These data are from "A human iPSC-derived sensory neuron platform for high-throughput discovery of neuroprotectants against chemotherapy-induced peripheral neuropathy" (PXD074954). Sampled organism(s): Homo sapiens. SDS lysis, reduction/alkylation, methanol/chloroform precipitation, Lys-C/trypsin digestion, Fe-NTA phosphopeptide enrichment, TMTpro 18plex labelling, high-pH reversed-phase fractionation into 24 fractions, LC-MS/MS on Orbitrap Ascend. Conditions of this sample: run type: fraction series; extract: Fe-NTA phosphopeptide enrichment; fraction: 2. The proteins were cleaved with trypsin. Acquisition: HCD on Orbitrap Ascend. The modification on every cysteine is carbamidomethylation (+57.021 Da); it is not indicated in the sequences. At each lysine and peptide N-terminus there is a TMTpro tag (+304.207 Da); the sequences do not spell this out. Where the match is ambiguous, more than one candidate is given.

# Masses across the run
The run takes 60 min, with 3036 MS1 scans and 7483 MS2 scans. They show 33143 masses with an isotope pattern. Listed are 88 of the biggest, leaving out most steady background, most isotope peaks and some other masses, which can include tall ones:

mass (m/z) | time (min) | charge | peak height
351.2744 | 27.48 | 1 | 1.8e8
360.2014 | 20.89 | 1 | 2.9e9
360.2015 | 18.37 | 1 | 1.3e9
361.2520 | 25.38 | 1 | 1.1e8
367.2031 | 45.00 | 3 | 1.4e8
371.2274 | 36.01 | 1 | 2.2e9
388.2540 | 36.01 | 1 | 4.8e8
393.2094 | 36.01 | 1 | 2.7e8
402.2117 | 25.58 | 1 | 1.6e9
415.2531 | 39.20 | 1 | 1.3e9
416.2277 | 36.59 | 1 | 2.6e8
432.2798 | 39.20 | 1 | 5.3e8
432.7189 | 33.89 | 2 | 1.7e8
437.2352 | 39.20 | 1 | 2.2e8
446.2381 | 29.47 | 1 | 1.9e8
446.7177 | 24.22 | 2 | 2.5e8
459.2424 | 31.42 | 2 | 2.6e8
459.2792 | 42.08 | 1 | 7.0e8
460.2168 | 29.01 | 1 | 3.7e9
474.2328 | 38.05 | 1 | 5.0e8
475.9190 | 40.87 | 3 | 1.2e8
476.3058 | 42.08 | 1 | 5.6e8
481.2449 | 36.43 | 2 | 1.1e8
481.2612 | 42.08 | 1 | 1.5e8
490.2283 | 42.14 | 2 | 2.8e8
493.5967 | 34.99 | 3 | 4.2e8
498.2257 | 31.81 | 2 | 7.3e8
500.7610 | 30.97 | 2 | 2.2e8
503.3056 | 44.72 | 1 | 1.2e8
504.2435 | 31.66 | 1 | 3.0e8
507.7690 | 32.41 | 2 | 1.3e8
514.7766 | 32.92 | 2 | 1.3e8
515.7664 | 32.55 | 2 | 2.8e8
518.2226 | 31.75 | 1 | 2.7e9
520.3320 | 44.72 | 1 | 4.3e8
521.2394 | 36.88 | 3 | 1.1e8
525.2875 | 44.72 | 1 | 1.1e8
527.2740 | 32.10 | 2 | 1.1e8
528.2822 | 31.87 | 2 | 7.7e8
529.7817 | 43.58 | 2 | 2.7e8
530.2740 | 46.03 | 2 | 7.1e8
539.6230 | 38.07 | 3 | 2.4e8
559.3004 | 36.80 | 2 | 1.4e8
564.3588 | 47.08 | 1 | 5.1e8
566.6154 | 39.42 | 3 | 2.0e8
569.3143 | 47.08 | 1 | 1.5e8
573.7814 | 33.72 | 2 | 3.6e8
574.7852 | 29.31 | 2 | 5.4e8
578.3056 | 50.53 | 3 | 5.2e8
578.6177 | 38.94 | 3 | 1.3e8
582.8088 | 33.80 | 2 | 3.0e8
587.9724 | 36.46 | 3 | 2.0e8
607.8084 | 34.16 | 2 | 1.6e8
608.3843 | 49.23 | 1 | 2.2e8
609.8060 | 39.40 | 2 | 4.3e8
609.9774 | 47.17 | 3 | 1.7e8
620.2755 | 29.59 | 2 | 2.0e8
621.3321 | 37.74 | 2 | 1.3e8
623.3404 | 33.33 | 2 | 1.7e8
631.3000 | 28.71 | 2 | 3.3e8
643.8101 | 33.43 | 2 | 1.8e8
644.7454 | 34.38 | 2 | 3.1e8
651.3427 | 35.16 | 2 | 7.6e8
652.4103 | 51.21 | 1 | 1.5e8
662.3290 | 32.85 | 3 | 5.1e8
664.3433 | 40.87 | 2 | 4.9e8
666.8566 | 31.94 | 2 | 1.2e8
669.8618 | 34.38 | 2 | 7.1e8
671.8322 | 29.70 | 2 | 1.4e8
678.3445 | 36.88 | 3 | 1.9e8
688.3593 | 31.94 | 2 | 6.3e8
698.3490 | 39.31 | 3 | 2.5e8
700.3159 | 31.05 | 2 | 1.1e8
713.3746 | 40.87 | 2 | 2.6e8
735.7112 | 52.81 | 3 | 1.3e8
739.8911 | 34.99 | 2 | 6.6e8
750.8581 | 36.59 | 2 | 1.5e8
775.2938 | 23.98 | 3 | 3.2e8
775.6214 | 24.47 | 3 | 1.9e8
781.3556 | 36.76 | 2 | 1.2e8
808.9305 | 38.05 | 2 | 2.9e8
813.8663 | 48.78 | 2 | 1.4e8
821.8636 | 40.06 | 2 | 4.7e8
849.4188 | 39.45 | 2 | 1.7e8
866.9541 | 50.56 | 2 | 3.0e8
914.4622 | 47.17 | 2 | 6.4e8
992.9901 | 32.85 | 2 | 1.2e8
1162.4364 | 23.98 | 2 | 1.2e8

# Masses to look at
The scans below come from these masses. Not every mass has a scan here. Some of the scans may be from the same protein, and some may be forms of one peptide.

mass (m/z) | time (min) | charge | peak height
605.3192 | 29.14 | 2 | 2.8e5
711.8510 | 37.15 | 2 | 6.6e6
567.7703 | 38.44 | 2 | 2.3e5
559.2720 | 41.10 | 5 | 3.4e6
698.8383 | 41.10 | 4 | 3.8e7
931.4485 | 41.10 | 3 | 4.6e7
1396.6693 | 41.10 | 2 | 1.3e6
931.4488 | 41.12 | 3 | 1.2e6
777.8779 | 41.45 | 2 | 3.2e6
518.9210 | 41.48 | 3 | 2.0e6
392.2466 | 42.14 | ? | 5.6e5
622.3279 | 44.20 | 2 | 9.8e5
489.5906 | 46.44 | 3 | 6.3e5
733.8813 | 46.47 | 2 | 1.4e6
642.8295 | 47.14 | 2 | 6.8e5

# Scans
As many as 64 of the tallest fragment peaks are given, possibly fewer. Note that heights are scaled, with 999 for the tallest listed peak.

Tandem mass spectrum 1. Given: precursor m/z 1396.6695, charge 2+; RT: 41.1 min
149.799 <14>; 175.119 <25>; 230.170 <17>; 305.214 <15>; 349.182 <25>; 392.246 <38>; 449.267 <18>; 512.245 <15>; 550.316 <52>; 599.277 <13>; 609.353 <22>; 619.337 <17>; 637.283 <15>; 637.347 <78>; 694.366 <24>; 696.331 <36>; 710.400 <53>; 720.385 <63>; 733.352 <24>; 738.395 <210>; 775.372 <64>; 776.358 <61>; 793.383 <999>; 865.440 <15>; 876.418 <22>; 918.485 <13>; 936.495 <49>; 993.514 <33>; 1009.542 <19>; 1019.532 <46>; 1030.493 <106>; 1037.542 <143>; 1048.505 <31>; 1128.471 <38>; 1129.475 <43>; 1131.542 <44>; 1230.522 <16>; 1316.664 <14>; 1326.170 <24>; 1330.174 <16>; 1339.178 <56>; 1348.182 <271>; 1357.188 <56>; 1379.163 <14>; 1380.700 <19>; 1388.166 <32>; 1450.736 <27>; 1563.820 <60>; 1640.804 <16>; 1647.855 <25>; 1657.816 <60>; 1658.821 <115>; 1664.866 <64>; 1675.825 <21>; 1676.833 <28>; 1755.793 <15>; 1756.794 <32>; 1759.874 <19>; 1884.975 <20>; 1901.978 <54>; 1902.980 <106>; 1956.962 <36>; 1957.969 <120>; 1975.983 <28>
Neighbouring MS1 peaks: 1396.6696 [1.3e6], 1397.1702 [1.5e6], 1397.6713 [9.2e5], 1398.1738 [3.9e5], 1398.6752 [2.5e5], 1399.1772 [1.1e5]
Fragment ions: 175.119: y1+, 305.214: tag ion, 349.182: y3+, 392.246: b1+, 449.267: b2+, 512.245: y4+, 550.316: b3+, 599.277: y5+, 609.353: a4+, 619.337: b4-H2O+, 637.347: b4+, 696.331: y6+, 710.400: a5+, 720.385: b5-H2O+, 738.395: b5+, 775.372: y7-H2O+, 776.358: y7-NH3+, 793.383: y7+, 876.418: y8-H3PO4+, 918.485: b7-H2O+, 936.495: b7+, 1009.542: a8+, 1019.532: b8-H2O+, 1030.493: y10-H3PO4+, 1037.542: b8+, 1128.471: y10+, 1129.475: y10+ M+1, 1131.542: y11-H3PO4+, 1388.166: prec-NH3++, 1450.736: b13+, 1563.820: b14+, 1657.816: y17-H3PO4+, 1658.821: y17-H3PO4+ M+1, 1664.866: b15+, 1755.793: y17+, 1756.794: y17+ M+1, 1901.978: b18-H3PO4+, 1902.980: b18-H3PO4+ M+1, 1956.962: y20-H3PO4+
Best candidate: SGTSTPTTPGSTAITPGT(+79.97)PPSYSSR, probability 99%

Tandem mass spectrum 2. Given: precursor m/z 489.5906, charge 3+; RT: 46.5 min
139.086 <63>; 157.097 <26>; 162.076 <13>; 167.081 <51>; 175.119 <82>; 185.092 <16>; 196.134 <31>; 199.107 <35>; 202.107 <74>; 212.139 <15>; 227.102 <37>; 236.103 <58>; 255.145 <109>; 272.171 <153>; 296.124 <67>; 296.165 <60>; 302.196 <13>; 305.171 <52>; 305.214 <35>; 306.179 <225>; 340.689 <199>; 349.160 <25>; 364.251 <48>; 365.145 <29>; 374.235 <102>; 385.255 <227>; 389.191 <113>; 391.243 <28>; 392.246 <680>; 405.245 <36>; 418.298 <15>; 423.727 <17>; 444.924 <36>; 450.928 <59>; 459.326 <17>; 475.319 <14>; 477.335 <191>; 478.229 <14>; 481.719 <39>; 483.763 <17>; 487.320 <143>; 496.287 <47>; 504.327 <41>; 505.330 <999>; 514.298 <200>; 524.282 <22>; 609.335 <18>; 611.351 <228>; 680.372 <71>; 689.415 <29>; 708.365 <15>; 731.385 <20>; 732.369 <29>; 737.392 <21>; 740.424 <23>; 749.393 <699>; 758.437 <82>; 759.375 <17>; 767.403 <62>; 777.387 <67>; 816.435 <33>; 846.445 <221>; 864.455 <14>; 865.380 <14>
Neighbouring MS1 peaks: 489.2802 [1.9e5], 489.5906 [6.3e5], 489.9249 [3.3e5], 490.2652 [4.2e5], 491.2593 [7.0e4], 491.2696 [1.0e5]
Fragment ions: 157.097: PS-CO internal, 167.081: PS-H2O internal, 175.119: y1+, 185.092: PS internal, 199.107: PE-CO internal, 227.102: PE internal, 255.145: y2-NH3+, 272.171: y2+, 305.214: tag ion, 306.179: y5++, 340.689: y6-H3PO4++, 364.251: a1+, 385.255: y3+, 392.246: b1+, 477.335: a2+, 481.719: y8++, 487.320: b2-H2O+, 496.287: y4-H2O+, 505.330: b2+, 514.298: y4+, 611.351: y5+, 680.372: y6-H3PO4+, 689.415: b4+, 758.437: b5-H3PO4+, 767.403: y7-H3PO4+, 864.455: y8-H3PO4+, 865.380: y7+
Best candidate: SLPSS(+79.97)PELPR, probability 99%

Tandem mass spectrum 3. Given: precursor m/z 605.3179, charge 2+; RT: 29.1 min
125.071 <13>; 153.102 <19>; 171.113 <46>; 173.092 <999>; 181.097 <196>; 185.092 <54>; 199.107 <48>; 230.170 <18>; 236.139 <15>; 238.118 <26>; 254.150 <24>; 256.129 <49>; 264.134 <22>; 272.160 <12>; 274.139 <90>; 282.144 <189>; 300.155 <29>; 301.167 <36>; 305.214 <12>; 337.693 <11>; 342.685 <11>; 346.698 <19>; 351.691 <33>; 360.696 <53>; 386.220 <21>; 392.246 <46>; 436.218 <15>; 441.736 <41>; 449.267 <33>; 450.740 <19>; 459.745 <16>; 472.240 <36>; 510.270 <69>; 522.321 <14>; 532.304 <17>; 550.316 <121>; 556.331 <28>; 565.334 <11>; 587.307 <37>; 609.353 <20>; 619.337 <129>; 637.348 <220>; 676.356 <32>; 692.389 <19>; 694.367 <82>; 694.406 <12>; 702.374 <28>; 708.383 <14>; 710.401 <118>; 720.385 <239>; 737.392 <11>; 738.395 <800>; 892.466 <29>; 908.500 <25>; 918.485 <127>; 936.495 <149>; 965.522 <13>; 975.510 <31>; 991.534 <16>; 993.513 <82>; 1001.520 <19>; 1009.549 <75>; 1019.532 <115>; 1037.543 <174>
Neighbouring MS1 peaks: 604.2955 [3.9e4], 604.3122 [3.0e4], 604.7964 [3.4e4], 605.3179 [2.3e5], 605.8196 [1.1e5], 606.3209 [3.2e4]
Against scan 1, the neutral mass is about 1582.70 Da lighter. Recurring here: scan 1's b1+, b2+, b3+, b4+, b5+, b7+ and b8+. Shifted by that mass: scan 1's y17+ to 173.092 (y2+ here).
Fragment ions: 171.113: TP-CO internal, 173.092: y2+, 181.097: TP-H2O internal, 199.107: TP internal, 256.129: y3-H2O+, 274.139: y3+, 282.144: TPT-H2O internal, 300.155: TPT internal, 305.214: tag ion, 392.246: b1+, 449.267: b2+, 472.240: y5+, 522.321: a3+, 532.304: b3-H2O+, 550.316: b3+, 609.353: a4+, 619.337: b4-H2O+, 637.348: b4+, 710.401: a5+, 720.385: b5-H2O+, 738.395: b5+, 908.500: a7+, 918.485: b7-H2O+, 936.495: b7+, 1009.549: a8+, 1019.532: b8-H2O+, 1037.543: b8+
Best candidate: SGTSTPTTPG, probability 99%

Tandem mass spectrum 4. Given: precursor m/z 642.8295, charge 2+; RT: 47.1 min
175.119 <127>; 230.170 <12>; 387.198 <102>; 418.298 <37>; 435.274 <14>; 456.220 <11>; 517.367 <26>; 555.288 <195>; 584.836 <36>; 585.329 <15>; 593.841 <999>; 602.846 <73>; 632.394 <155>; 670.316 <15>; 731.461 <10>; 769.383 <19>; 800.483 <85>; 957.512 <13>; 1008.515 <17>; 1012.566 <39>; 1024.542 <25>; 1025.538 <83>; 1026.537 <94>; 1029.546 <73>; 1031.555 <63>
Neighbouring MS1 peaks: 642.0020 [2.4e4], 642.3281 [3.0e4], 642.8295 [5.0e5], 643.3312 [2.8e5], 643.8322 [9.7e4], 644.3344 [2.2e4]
Fragment ions: 175.119: y1+, 387.198: y3+, 418.298: b1+, 456.220: y4-H3PO4+, 517.367: b2+, 555.288: y5-H3PO4+, 593.841: prec-H3PO4++, 632.394: b3+, 670.316: y6-H3PO4+, 731.461: b4+, 769.383: y7-H3PO4+, 800.483: b5-H3PO4+, 1012.566: b7-H3PO4+
Best candidate: LVDVS(+79.97)PDR, probability 99%

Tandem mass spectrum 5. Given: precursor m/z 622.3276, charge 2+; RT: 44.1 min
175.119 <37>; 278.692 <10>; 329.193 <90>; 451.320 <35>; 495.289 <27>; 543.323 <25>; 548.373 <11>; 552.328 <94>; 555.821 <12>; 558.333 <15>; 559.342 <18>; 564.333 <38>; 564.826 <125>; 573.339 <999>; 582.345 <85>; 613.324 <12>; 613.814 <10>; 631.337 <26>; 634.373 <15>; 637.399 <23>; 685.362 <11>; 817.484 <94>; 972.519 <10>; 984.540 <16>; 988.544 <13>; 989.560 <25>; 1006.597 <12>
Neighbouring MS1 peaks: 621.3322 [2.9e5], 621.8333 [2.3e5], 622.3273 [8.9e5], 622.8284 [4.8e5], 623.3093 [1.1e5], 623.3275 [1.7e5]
Fragment ions: 175.119: y1+, 329.193: y3+, 573.339: prec-H3PO4++, 613.324: prec-H2O++, 613.814: prec-NH3++, 685.362: y7-H3PO4+, 817.484: b5-H3PO4+
Best candidate: RSSLS(+79.97)PGR, probability 65%; or RS(+79.97)SLSPGR, probability 10%; or RSS(+79.97)LSPGR, probability 10%
The site of the modification is ambiguous.

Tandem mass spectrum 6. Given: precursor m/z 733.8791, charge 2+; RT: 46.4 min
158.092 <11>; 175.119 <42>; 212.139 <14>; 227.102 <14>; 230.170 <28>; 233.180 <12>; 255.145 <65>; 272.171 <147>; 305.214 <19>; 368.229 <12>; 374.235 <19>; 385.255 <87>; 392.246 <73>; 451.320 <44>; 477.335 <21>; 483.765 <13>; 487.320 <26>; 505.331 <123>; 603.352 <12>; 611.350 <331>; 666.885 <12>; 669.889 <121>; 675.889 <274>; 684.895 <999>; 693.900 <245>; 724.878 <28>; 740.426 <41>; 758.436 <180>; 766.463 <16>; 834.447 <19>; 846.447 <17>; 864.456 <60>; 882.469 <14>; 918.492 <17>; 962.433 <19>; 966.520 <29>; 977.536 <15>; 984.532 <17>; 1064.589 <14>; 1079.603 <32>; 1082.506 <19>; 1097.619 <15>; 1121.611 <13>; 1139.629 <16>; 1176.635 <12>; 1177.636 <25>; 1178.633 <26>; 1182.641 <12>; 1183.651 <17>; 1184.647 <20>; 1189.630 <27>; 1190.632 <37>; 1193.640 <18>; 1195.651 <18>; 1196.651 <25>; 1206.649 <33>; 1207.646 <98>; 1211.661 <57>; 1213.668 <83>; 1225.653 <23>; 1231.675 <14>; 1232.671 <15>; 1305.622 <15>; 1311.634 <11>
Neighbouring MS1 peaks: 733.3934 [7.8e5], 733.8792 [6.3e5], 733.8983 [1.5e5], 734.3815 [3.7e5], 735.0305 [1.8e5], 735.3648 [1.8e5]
The same neutral mass as scan 2, at another charge and at about the same time. Shared peaks include scan 2's b1+, b2+, y1+, y2+, y3+ and y5+.
Fragment ions: 158.092: y1-NH3+, 175.119: y1+, 227.102: PE internal, 255.145: y2-NH3+, 272.171: y2+, 305.214: tag ion, 368.229: y3-NH3+, 385.255: y3+, 392.246: b1+, 477.335: a2+, 487.320: b2-H2O+, 505.331: b2+, 611.350: y5+, 684.895: prec-H3PO4++, 724.878: prec-H2O++, 758.436: b5-H3PO4+, 864.456: y8-H3PO4+, 962.433: y8+, 977.536: y9-H3PO4+, 984.532: b7-H3PO4+, 1082.506: b7+, 1097.619: b8-H3PO4+
Best candidate: SLPSS(+79.97)PELPR, probability 90%; or SLPS(+79.97)SPELPR, probability 5%
The site of the modification is ambiguous.

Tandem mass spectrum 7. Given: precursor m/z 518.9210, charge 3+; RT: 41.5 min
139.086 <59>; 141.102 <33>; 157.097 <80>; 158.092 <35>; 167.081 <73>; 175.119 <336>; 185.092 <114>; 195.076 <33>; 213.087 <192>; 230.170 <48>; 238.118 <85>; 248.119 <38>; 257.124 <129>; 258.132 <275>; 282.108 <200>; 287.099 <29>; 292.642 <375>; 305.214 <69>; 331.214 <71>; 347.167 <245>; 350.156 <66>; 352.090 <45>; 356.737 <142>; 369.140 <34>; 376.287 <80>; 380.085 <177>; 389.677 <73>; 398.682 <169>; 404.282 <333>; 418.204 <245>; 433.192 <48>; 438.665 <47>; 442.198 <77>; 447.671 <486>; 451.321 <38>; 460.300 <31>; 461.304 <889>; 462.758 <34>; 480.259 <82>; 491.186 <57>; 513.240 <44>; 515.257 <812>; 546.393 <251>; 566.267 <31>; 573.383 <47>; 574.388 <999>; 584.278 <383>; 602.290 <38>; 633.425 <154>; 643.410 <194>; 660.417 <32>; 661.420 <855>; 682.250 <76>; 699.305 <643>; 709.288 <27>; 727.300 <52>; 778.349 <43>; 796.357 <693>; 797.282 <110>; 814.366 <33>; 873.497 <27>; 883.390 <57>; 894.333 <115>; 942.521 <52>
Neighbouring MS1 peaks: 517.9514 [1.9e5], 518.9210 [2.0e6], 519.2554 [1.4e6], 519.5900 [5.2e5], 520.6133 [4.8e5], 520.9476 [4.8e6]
Fragment ions: 157.097: SP-CO internal, 158.092: y1-NH3+, 167.081: SP-H2O internal, 175.119: y1+, 185.092: SP internal, 213.087: PD internal, 258.132: y5++, 292.642: y6-H3PO4++, 305.214: tag ion, 347.167: y3+, 350.156: y7-H3PO4++, 376.287: a1+, 380.085: PDS(+79.97) internal, 398.682: y8-H3PO4++, 404.282: b1+, 418.204: y4+, 438.665: y8-H2O++, 442.198: y9-H3PO4++, 447.671: y8++, 461.304: b2+, 491.186: y9++, 513.240: prec-NH3+++, 515.257: y5+, 546.393: a3+, 574.388: b3+, 584.278: y6-H3PO4+, 633.425: a4+, 643.410: b4-H2O+, 661.420: b4+, 682.250: y6+, 699.305: y7-H3PO4+, 796.357: y8-H3PO4+, 797.282: y7+, 873.497: b6+, 883.390: y9-H3PO4+, 894.333: y8+, 942.521: b7-H3PO4+
Best candidate: VGLSPDS(+79.97)PAGDR, probability 99%

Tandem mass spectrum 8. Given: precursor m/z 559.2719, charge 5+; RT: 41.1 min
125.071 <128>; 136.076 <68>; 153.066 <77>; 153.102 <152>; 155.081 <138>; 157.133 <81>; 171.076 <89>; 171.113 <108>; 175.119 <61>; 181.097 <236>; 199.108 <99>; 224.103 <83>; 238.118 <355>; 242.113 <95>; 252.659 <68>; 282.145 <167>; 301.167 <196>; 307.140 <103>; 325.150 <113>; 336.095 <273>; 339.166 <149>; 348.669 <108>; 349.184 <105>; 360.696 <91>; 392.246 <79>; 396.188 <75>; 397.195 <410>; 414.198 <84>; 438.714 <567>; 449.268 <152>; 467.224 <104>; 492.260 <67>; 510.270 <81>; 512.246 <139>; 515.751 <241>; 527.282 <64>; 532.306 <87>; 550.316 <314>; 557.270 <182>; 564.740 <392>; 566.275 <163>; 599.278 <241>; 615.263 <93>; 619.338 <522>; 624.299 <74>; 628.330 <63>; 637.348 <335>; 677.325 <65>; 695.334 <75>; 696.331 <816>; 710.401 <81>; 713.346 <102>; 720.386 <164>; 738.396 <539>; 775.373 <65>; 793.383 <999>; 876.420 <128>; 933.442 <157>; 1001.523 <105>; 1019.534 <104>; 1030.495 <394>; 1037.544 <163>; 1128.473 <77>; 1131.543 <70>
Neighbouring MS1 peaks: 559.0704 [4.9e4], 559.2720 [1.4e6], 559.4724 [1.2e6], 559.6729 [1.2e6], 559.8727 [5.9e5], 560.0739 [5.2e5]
Same neutral mass as scan 1, in a different charge state and at about the same time. The peaks in common include scan 1's b8+, y1+, y3+, y4+, y5+, y6+, y7+ and y10+.
Fragment ions: 136.076: imm. Y, 155.081: PG internal, 171.113: TP-CO internal, 175.119: y1+, 181.097: TP-H2O internal, 199.108: TP internal, 224.103: PGS-H2O internal, 242.113: PGS internal, 282.145: PPS internal, 336.095: PGT(+79.97) internal, 348.669: y6++, 349.184: y3+, 392.246: b1+, 397.195: y7++, 414.198: PGSTA internal, 438.714: y8-H3PO4++, 449.268: b2+, 467.224: y9-H3PO4++, 512.246: y4+, 515.751: y10-H3PO4++, 527.282: PGSTAI internal, 532.306: b3-H2O+, 550.316: b3+, 564.740: y10++, 566.275: y11-H3PO4++, 599.278: y5+, 615.263: y11++, 619.338: b4-H2O+, 637.348: b4+, 696.331: y6+, 710.401: a5+, 720.386: b5-H2O+, 738.396: b5+, 775.373: y7-H2O+, 793.383: y7+, 876.420: y8-H3PO4+, 933.442: y9-H3PO4+, 1019.534: b8-H2O+, 1030.495: y10-H3PO4+, 1037.544: b8+, 1128.473: y10+, 1131.543: y11-H3PO4+
Best candidate: SGTSTPTTPGSTAITPGT(+79.97)PPSYSSR, probability 99%

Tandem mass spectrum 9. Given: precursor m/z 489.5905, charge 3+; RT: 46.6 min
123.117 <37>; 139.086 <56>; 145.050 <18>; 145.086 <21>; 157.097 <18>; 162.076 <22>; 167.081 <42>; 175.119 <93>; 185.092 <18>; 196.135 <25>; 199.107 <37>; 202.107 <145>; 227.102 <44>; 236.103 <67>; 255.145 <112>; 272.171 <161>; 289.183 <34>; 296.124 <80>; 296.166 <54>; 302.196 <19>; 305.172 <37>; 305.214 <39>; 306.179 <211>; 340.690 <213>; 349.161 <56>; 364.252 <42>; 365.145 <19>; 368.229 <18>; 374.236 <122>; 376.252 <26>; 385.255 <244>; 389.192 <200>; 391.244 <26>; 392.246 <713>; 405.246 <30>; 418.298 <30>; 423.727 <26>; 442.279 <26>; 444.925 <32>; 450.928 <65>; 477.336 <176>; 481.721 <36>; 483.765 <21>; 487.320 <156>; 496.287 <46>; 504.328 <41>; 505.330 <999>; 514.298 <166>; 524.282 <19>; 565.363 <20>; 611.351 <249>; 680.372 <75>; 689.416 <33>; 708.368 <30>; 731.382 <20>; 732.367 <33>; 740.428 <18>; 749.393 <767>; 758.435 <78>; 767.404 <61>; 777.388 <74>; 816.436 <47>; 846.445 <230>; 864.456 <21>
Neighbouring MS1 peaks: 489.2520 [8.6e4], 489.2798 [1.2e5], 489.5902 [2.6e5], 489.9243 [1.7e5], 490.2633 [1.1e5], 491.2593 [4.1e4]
Same precursor as scan 2 and at about the same time. Recurring here: scan 2's b4+, y1+, y2+, y3+, y4+, y5+, y5++ and y8++.
Fragment ions: 157.097: PS-CO internal, 167.081: PS-H2O internal, 175.119: y1+, 185.092: PS internal, 199.107: PE-CO internal, 227.102: PE internal, 255.145: y2-NH3+, 272.171: y2+, 305.214: tag ion, 306.179: y5++, 340.690: y6-H3PO4++, 364.252: a1+, 368.229: y3-NH3+, 385.255: y3+, 392.246: b1+, 477.336: a2+, 481.721: y8++, 487.320: b2-H2O+, 496.287: y4-H2O+, 505.330: b2+, 514.298: y4+, 611.351: y5+, 680.372: y6-H3PO4+, 689.416: b4+, 758.435: b5-H3PO4+, 767.404: y7-H3PO4+, 864.456: y8-H3PO4+
Best candidate: SLPSS(+79.97)PELPR, probability 99%

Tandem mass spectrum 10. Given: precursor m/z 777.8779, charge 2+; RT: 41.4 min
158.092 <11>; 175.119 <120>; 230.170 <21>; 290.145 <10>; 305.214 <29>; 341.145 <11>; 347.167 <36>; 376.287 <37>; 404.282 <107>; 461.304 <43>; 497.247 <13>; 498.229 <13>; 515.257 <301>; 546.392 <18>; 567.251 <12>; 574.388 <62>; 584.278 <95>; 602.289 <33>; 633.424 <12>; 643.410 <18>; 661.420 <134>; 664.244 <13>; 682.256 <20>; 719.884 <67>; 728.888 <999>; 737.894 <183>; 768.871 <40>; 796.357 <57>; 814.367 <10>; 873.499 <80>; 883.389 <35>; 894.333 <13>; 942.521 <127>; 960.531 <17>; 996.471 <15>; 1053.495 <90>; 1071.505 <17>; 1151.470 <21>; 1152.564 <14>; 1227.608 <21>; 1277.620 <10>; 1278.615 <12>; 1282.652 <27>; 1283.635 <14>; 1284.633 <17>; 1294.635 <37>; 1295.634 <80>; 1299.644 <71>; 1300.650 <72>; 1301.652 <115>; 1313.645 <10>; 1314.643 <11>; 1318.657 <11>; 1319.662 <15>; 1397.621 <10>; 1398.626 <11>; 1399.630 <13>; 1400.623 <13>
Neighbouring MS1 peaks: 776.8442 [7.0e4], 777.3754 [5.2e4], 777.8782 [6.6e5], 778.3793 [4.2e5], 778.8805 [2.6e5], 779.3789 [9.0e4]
Same neutral mass as scan 7, at another charge and at about the same time. Shared peaks include that scan's b3+, b4+, b6+, y1+, y3+, y5+, y6+ and y8+.
Fragment ions: 158.092: y1-NH3+, 175.119: y1+, 290.145: y2+, 305.214: tag ion, 341.145: PAGD internal, 347.167: y3+, 376.287: a1+, 404.282: b1+, 461.304: b2+, 497.247: y5-H2O+, 498.229: y5-NH3+, 515.257: y5+, 546.392: a3+, 574.388: b3+, 584.278: y6-H3PO4+, 633.424: a4+, 643.410: b4-H2O+, 661.420: b4+, 664.244: y6-H2O+, 682.256: y6+, 728.888: prec-H3PO4++, 768.871: prec-H2O++, 796.357: y8-H3PO4+, 873.499: b6+, 883.389: y9-H3PO4+, 894.333: y8+, 942.521: b7-H3PO4+, 996.471: y10-H3PO4+, 1053.495: y11-H3PO4+, 1151.470: y11+, 1282.652: b11-H3PO4+
Best candidate: VGLSPDS(+79.97)PAGDR, probability 99%

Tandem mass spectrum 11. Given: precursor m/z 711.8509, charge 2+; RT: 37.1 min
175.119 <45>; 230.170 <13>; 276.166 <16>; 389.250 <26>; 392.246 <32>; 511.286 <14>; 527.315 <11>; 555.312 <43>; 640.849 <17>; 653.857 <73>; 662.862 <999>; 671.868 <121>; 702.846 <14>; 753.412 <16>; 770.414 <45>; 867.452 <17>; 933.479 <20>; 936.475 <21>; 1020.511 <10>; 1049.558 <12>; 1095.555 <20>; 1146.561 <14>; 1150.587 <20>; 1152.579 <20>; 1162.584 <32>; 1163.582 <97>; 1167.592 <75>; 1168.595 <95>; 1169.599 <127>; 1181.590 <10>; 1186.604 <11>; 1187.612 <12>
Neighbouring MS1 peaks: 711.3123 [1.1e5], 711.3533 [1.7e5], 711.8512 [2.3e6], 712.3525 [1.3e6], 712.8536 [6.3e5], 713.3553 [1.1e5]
Fragment ions: 175.119: y1+, 276.166: y2+, 389.250: y3+, 392.246: b1+, 527.315: a2+, 555.312: b2+, 662.862: prec-H3PO4++, 702.846: prec-H2O++, 753.412: b4+, 770.414: y7-H3PO4+, 867.452: b5+, 933.479: y8-H3PO4+, 936.475: b6-H3PO4+, 1049.558: b7-H3PO4+
Best candidate: SYPTNS(+79.97)LTR, probability 99%

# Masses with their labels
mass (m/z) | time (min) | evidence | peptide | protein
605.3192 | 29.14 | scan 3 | SGTSTPTTPG | MAP2
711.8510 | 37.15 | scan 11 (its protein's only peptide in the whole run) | SYPTNS(+79.97)LTR | SEMA6A (rests on one peptide)
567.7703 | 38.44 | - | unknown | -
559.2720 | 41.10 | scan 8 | SGTSTPTTPGSTAITPGT(+79.97)PPSYSSR | MAP2
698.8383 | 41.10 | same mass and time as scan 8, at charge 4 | SGTSTPTTPGSTAITPGT(+79.97)PPSYSSR | MAP2
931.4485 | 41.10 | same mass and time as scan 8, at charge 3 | SGTSTPTTPGSTAITPGT(+79.97)PPSYSSR | MAP2
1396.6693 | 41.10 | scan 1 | SGTSTPTTPGSTAITPGT(+79.97)PPSYSSR | MAP2
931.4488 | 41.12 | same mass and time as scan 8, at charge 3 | SGTSTPTTPGSTAITPGT(+79.97)PPSYSSR | MAP2
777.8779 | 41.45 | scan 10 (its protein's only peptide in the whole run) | VGLSPDS(+79.97)PAGDR | CASKIN2 (rests on one peptide)
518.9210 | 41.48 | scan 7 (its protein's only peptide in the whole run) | VGLSPDS(+79.97)PAGDR | CASKIN2 (rests on one peptide)
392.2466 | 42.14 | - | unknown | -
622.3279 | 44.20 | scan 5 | RSSLS(+79.97)PGR (site uncertain) | DDX23
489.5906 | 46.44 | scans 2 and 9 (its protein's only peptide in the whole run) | SLPSS(+79.97)PELPR | TESK1 (rests on one peptide)
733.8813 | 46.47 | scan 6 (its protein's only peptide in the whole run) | SLPSS(+79.97)PELPR (site uncertain) | TESK1 (rests on one peptide)
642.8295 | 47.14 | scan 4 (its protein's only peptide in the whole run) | LVDVS(+79.97)PDR | GTSE1 (rests on one peptide)

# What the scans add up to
- Scans 1, 3 and 8: 2 peptides of Microtubule-associated protein 2 (MAP2, P11137). These scans cover residues 1588-1612 of its 1827 residues.